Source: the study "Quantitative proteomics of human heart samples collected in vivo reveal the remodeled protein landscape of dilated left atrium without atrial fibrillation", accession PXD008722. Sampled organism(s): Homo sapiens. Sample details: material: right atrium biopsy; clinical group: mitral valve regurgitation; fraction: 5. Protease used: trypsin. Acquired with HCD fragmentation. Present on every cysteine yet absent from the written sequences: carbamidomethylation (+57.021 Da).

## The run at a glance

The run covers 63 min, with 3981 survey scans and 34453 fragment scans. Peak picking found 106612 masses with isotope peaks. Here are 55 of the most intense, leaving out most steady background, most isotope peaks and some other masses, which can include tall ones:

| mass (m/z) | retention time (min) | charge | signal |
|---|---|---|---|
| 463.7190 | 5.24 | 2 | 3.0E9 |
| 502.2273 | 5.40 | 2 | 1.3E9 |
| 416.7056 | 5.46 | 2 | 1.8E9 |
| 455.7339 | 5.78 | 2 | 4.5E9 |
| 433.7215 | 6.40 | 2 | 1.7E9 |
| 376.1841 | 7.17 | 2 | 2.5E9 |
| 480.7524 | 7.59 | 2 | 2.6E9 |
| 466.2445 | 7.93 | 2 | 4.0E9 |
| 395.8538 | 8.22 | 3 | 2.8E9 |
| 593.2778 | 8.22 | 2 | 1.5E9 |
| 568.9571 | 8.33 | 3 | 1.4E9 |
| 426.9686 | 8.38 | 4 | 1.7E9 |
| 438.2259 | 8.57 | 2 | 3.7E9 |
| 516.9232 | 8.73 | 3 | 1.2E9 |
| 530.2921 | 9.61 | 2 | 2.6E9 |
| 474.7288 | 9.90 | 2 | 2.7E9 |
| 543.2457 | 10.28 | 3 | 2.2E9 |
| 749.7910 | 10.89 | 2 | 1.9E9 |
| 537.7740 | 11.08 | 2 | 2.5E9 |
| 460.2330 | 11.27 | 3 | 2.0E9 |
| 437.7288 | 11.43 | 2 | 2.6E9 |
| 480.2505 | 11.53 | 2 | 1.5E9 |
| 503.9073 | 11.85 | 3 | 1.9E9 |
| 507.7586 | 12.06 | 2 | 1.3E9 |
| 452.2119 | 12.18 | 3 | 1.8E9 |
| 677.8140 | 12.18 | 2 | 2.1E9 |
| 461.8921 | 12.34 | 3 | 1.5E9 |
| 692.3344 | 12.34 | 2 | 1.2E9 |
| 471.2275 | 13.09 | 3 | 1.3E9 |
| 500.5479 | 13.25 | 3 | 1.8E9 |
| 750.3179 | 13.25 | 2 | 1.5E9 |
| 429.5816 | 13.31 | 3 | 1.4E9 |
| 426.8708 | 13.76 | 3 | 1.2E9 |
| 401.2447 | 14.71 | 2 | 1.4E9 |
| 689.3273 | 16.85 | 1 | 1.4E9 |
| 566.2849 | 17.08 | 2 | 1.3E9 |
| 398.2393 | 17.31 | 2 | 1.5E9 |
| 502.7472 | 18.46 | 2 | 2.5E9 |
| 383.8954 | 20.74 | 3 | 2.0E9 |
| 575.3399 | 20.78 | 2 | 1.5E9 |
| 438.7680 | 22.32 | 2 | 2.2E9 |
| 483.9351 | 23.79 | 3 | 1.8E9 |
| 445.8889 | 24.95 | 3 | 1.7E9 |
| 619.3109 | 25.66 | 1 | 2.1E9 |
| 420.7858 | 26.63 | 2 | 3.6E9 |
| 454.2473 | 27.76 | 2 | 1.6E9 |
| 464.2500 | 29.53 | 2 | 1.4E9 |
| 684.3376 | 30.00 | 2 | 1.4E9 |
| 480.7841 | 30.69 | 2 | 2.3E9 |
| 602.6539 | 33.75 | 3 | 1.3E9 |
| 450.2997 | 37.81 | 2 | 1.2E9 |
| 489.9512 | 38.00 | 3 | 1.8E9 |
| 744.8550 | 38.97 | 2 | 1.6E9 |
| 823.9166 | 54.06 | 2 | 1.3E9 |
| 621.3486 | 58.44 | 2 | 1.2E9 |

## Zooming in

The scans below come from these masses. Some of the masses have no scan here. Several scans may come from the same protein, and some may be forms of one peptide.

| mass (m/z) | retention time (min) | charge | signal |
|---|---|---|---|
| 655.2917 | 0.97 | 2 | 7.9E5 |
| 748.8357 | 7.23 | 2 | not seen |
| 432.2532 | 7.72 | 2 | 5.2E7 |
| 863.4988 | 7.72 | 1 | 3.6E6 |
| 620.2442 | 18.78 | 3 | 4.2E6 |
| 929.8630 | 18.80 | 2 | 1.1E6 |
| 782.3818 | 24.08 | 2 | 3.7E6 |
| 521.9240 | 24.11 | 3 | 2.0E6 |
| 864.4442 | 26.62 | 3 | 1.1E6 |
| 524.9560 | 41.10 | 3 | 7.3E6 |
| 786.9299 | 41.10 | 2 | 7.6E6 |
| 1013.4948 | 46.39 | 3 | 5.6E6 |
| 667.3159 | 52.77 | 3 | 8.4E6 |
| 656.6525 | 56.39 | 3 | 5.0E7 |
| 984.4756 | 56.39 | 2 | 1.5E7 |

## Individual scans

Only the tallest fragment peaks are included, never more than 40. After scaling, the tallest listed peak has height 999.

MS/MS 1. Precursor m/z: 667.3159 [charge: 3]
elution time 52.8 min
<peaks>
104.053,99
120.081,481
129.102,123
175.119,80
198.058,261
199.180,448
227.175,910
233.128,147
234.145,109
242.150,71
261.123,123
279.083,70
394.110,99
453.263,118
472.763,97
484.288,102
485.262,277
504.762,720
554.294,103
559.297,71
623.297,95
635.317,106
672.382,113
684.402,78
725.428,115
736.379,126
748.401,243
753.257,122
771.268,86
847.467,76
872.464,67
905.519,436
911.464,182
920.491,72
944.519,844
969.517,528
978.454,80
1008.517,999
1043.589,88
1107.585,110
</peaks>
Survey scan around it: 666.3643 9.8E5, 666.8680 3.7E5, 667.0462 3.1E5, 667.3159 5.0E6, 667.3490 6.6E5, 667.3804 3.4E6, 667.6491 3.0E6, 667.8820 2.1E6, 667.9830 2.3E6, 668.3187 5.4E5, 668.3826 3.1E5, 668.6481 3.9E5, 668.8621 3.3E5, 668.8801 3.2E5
Peptide matches: {"M[Oxidation]MDFETFLPM[Oxidation]LQHISK": 0.50, "MM[Oxidation]DFETFLPM[Oxidation]LQHISK": 0.45}
Positional isomers that this scan does not fully resolve.
Ion assignments (first sequence): y2 at 234.145, y4 at 484.288, y6 at 725.428, y7 at 872.464, y8 at 969.517, y8^2 at 485.262, b2 at 279.083, b3 at 394.110, b6 at 771.268, y1-H2O at 129.102, y8-CH4SO at 905.519, y8-CH4SO^2 at 453.263, b6-H2O at 753.257, internal PM[Oxidation]LQH at 623.297, internal PM[Oxidation]LQHI at 736.379, Imm-M at 104.053, Imm-F at 120.081

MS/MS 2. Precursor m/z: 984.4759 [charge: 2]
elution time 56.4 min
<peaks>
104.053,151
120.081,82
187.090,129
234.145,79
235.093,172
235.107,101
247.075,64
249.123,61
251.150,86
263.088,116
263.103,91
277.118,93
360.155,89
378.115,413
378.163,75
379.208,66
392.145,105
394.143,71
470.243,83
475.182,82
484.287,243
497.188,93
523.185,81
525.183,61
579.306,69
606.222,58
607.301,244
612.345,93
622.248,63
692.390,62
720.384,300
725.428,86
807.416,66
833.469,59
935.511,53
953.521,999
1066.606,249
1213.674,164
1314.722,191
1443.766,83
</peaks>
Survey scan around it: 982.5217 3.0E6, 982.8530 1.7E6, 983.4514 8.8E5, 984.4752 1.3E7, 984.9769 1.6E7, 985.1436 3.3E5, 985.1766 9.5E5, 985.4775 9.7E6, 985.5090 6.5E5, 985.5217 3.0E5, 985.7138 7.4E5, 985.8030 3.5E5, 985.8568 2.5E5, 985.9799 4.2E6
Peptide matches: {"MMDFETFLPMLQHISK": 0.99}
Ion assignments: y2 at 234.145, y4 at 484.287, y5 at 612.345, y6 at 725.428, y8 at 953.521, y9 at 1066.606, y10 at 1213.674, y11 at 1314.722, y12 at 1443.766, b2 at 263.088, b3 at 378.115, b4 at 525.183, y8-H2O at 935.511, a2 at 235.093, a4 at 497.188, internal DF-CO at 235.107, internal MD at 247.075, internal TF at 249.123, internal HI at 251.150, internal DF at 263.103, internal FE at 277.118, internal FET-H2O at 360.155, internal FET at 378.163, internal LQH at 379.208, internal DFE at 392.145, internal MDF at 394.143, internal PMLQ at 470.243, internal MDFE at 523.185, internal PMLQH at 607.301, internal PMLQHI at 720.384, Imm-M at 104.053, Imm-F at 120.081

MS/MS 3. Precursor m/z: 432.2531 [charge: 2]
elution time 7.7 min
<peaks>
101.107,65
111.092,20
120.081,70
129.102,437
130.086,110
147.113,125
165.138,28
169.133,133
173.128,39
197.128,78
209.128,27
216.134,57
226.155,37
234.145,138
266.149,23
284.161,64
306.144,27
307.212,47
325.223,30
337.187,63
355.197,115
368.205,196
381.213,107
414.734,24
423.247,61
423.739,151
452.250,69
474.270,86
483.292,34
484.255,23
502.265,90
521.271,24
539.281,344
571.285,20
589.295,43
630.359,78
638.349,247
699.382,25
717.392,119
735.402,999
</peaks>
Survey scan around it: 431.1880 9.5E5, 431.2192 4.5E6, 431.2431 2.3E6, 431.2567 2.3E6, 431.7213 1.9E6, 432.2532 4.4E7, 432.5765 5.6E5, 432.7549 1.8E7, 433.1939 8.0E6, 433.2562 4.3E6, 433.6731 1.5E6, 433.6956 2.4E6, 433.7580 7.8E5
Peptide matches: {"KPVSAFSK": 0.99}
Ion assignments: y1 at 147.113, y2 at 234.145, y3 at 381.213, y4 at 452.250, y5 at 539.281, y6 at 638.349, y7 at 735.402, y7^2 at 368.205, b2 at 226.155, b3 at 325.223, b5 at 483.292, b6 at 630.359, b7 at 717.392, y1-H2O at 129.102, y1-NH3 at 130.086, y2-H2O at 216.134, y5-H2O at 521.271, b2-NH3 at 209.128, b3-H2O at 307.212, b7-H2O at 699.382, a1 at 101.107, p-H2O^2 at 423.247, p-NH3^2 at 423.739, internal PV-CO at 169.133, internal PV at 197.128, internal PVS-H2O at 266.149, internal PVS at 284.161, internal SAF at 306.144, internal PVSA at 355.197, internal PVSAF at 502.265, internal PVSAFS at 589.295, Imm-F at 120.081

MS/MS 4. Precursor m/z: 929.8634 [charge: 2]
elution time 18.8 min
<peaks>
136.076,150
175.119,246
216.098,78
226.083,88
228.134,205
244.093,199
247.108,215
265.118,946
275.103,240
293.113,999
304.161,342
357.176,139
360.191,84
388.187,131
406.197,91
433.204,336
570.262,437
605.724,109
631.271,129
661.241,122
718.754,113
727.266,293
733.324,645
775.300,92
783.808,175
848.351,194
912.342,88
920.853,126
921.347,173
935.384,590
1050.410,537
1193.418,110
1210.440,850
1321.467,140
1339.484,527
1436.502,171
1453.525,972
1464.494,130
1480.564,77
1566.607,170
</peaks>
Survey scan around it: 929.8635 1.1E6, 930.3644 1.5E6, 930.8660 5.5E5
Peptide matches: {"EYINECDSDYHEER": 0.99}
Ion assignments: y1 at 175.119, y2 at 304.161, y3 at 433.204, y4 at 570.262, y5 at 733.324, y6 at 848.351, y7 at 935.384, y8 at 1050.410, y9 at 1210.440, y9^2 at 605.724, y10 at 1339.484, y11 at 1453.525, y11^2 at 727.266, y12 at 1566.607, y12^2 at 783.808, b2 at 293.113, b3 at 406.197, y9-NH3 at 1193.418, y10-H2O at 1321.467, y10-H2O^2 at 661.241, y11-NH3 at 1436.502, y11-NH3^2 at 718.754, y12-NH3^2 at 775.300, b2-H2O at 275.103, b3-H2O at 388.187, b5-H2O at 631.271, a2 at 265.118, p-H2O^2 at 920.853, p-NH3^2 at 921.347, internal NE-CO at 216.098, internal NE-H2O at 226.083, internal IN at 228.134, internal NE at 244.093, internal INE at 357.176, Imm-Y at 136.076

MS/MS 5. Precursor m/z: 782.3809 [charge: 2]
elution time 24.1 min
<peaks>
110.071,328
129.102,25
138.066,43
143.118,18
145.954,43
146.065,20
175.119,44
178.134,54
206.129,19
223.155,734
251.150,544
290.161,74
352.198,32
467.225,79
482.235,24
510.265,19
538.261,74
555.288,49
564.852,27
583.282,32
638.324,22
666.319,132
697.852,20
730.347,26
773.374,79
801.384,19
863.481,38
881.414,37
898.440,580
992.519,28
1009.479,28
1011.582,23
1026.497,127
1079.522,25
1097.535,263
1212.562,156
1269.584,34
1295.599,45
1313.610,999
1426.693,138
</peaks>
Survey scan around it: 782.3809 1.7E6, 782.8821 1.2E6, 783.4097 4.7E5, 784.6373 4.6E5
Peptide matches: {"HITDAQPAFTGSYR": 0.99}
Ion assignments: y1 at 175.119, y4 at 482.235, y5 at 583.282, y6 at 730.347, y7 at 801.384, y8 at 898.440, y9 at 1026.497, y10 at 1097.535, y11 at 1212.562, y12 at 1313.610, y13 at 1426.693, b2 at 251.150, b3 at 352.198, b4 at 467.225, b5 at 538.261, b6 at 666.319, y8-NH3 at 881.414, y9-NH3 at 1009.479, y10-H2O at 1079.522, y12-H2O at 1295.599, a2 at 223.155, a5 at 510.265, a6 at 638.324, p-H2O^2 at 773.374, Imm-H at 110.071

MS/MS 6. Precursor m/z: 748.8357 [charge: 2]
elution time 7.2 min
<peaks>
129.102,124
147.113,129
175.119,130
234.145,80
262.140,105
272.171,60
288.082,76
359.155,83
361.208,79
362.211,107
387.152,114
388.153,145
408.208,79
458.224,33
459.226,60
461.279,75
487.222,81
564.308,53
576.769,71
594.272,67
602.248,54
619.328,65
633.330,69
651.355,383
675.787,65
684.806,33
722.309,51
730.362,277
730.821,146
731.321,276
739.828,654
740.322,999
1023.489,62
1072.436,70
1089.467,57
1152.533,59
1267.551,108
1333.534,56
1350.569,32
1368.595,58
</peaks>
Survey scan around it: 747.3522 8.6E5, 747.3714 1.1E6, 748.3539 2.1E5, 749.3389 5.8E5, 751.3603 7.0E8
Peptide matches: {"QTDECIRGESSSK": 0.99}
Ion assignments: y1 at 147.113, y2 at 234.145, y4 at 408.208, y6 at 594.272, y9 at 1023.489, y10 at 1152.533, y10^2 at 576.769, y11 at 1267.551, y12 at 1368.595, y12^2 at 684.806, b9 at 1089.467, b12 at 1350.569, b12^2 at 675.787, y1-H2O at 129.102, b9-NH3 at 1072.436, b12-NH3 at 1333.534, p-H2O^2 at 739.828, p-NH3^2 at 740.322

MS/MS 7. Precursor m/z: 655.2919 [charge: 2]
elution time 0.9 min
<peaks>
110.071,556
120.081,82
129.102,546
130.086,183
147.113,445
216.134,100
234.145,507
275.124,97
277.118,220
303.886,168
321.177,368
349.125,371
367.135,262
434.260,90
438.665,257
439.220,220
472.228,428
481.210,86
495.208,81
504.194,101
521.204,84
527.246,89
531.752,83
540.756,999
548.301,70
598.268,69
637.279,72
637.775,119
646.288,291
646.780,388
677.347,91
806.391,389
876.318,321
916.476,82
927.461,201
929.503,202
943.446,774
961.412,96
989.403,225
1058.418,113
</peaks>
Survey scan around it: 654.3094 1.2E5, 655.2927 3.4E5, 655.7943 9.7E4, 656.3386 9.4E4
Peptide matches: {"NN[Deamidated]HHEENISSK": 0.70, "N[Deamidated]NHHEENISSK": 0.25}
Positional isomers that this scan does not fully resolve.
Ion assignments (first sequence): y1 at 147.113, y2 at 234.145, y3 at 321.177, y4 at 434.260, y5 at 548.301, y6 at 677.347, y7 at 806.391, y8 at 943.446, y8^2 at 472.228, y9^2 at 540.756, y10^2 at 598.268, b3 at 367.135, b4 at 504.194, b7 at 876.318, b7^2 at 438.665, b8 at 989.403, b8^2 at 495.208, y1-H2O at 129.102, y1-NH3 at 130.086, y2-H2O at 216.134, y9-H2O^2 at 531.752, b3-H2O at 349.125, b9-H2O at 1058.418, a8 at 961.412, p-H2O^2 at 646.288, p-NH3^2 at 646.780, internal HH at 275.124, Imm-H at 110.071

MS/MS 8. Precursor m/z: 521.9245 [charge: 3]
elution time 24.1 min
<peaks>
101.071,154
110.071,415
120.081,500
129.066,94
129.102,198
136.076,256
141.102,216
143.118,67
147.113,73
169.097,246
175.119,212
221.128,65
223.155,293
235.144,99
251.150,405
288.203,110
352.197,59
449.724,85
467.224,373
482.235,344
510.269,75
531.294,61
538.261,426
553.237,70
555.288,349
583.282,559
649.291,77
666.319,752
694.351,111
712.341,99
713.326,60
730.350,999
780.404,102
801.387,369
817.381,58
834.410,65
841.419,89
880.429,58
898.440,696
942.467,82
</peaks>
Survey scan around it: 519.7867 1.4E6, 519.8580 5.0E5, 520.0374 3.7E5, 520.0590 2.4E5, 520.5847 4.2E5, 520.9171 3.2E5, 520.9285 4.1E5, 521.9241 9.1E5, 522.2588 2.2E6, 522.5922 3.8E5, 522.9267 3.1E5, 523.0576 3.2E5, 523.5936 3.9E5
The same neutral mass as scan 5, at another charge and at about the same time. Shared peaks include scan 5's b5, b6, y1, y4, y5, y6, y7 and y8.
Peptide matches: {"HITDAQPAFTGSYR": 0.99}
Ion assignments: y1 at 175.119, y4 at 482.235, y5 at 583.282, y6 at 730.350, y7 at 801.387, y8 at 898.440, y8^2 at 449.724, b2 at 251.150, b3 at 352.197, b4 at 467.224, b5 at 538.261, b6 at 666.319, b8 at 834.410, y6-H2O at 712.341, y6-NH3 at 713.326, y8-H2O at 880.429, b6-NH3 at 649.291, b8-NH3 at 817.381, a2 at 223.155, a5 at 510.269, internal PA-CO at 141.102, internal PA at 169.097, Imm-Q at 101.071, Imm-H at 110.071, Imm-F at 120.081, Imm-Y at 136.076

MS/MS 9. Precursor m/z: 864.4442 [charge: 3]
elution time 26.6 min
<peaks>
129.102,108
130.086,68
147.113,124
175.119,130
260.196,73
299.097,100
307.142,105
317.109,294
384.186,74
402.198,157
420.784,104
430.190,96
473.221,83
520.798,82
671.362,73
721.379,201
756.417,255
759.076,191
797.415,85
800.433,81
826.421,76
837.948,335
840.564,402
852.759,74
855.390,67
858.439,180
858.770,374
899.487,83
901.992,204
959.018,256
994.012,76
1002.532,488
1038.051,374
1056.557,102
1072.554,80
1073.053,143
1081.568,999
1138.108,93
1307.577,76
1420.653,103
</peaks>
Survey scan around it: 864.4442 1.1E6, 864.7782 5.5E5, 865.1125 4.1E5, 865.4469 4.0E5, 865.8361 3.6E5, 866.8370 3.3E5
Peptide matches: {"GGSDISASNKYGLATEGTRHTLTVR": 0.99}
Ion assignments: y1 at 175.119, y9^2 at 520.798, y12^2 at 671.362, y14^2 at 756.417, y15^2 at 837.948, y16^2 at 901.992, y17^2 at 959.018, y18^2 at 1002.532, y19^2 at 1038.051, y20^2 at 1081.568, y21^2 at 1138.108, y22^3 at 797.415, b4 at 317.109, b5 at 430.190, y18-NH3^2 at 994.012, y20-H2O^2 at 1072.554, y20-NH3^2 at 1073.053, b4-H2O at 299.097, a5 at 402.198, p-H2O^3 at 858.439, p-NH3^3 at 858.770

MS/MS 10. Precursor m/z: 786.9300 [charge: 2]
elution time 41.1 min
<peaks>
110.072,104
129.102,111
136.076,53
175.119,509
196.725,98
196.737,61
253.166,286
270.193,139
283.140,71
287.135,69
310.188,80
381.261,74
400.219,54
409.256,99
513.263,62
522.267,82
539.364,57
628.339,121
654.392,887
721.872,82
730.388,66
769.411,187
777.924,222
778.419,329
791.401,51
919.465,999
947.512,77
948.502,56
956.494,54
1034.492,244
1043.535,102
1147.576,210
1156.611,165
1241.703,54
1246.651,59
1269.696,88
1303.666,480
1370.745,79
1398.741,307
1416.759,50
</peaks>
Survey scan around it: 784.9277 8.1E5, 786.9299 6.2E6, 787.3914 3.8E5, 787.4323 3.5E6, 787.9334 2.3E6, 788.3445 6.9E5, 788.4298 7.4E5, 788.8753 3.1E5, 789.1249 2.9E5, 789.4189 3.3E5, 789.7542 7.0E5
Peptide matches: {"IRGVIDMGNSLIER": 0.99}
Ion assignments: y1 at 175.119, y8 at 919.465, y9 at 1034.492, y10 at 1147.576, y11 at 1246.651, y12 at 1303.666, y13^2 at 730.388, b2 at 270.193, b5 at 539.364, b6 at 654.392, b9 at 956.494, b10 at 1043.535, b10^2 at 522.267, b11 at 1156.611, b12 at 1269.696, b13 at 1398.741, y2-NH3 at 287.135, y3-NH3 at 400.219, y13-NH3^2 at 721.872, b2-NH3 at 253.166, b3-NH3 at 310.188, b4-NH3 at 409.256, b10-H2O^2 at 513.263, a12 at 1241.703, a13 at 1370.745, p-H2O^2 at 777.924, p-NH3^2 at 778.419

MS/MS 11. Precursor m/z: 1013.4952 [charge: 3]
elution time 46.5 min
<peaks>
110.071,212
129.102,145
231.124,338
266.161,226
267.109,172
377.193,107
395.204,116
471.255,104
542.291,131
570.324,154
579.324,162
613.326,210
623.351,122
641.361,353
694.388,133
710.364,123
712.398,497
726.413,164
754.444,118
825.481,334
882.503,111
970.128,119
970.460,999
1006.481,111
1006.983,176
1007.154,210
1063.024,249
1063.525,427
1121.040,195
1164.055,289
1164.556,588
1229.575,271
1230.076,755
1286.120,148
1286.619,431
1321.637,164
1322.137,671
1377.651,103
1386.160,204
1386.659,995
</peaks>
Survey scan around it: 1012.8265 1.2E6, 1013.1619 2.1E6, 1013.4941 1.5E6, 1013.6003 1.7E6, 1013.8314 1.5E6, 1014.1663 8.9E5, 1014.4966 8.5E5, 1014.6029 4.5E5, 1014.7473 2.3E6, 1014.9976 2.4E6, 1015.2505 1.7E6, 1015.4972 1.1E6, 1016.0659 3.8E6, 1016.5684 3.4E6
Peptide matches: {"KHEALMSDLSAYGSSIQALREQAQSCR picked at isotope +2": 0.90}
Ion assignments: y18^2 at 1006.481, y19^2 at 1063.024, y21^2 at 1164.055, y22^2 at 1229.575, y23^2 at 1286.120, y24^2 at 1321.637, y25^2 at 1386.160, y26^3 at 970.128, b2 at 266.161, b3 at 395.204, b5 at 579.324, b6 at 710.364, y4-NH3^2 at 267.109, y25-NH3^2 at 1377.651, b3-H2O at 377.193, p-NH3^3 at 1007.154, Imm-H at 110.071, y26^3+i at 970.460, y18^2+i at 1006.983, y19^2+i at 1063.525, y21^2+i at 1164.556, y22^2+i at 1230.076, y23^2+i at 1286.619, y24^2+i at 1322.137, y25^2+i at 1386.659

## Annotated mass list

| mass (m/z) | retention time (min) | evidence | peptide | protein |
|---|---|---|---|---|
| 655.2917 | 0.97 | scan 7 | NN[Deamidated]HHEENISSK (site uncertain) | SPTAN1 |
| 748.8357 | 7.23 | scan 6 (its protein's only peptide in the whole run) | QTDECIRGESSSK | ARHGEF6 (rests on one peptide) |
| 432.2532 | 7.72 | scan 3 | KPVSAFSK | MYBPC3 |
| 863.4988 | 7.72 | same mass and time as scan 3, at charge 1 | KPVSAFSK | MYBPC3 |
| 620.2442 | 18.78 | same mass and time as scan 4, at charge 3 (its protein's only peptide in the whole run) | EYINECDSDYHEER | USP9X (rests on one peptide) |
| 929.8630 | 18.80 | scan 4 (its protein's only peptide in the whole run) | EYINECDSDYHEER | USP9X (rests on one peptide) |
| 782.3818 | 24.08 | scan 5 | HITDAQPAFTGSYR | MYBPC3 |
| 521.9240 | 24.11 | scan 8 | HITDAQPAFTGSYR | MYBPC3 |
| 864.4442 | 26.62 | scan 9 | GGSDISASNKYGLATEGTRHTLTVR | MYBPC3 |
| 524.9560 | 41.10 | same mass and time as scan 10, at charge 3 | IRGVIDMGNSLIER | SPTAN1 |
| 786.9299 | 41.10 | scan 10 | IRGVIDMGNSLIER | SPTAN1 |
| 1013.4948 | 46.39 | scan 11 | KHEALMSDLSAYGSSIQALREQAQSCR picked at isotope +2 | SPTAN1 |
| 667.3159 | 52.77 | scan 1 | M[Oxidation]MDFETFLPM[Oxidation]LQHISK (site uncertain) | MYL3 |
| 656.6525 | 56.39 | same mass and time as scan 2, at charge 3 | MMDFETFLPMLQHISK | MYL3 |
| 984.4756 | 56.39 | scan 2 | MMDFETFLPMLQHISK | MYL3 |

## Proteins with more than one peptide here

- Scans 3, 5, 8 and 9: 3 peptides of Myosin-binding protein C, cardiac-type (MYBPC3, Q14896). These scans cover residues 7-14, 45-69 and 225-238 of its 1274 residues.
- Scans 7, 10 and 11: 3 peptides of Spectrin alpha chain, non-erythrocytic 1 (SPTAN1, Q13813). These scans cover residues 931-957, 1606-1619 and 1940-1950 of its 2472 residues.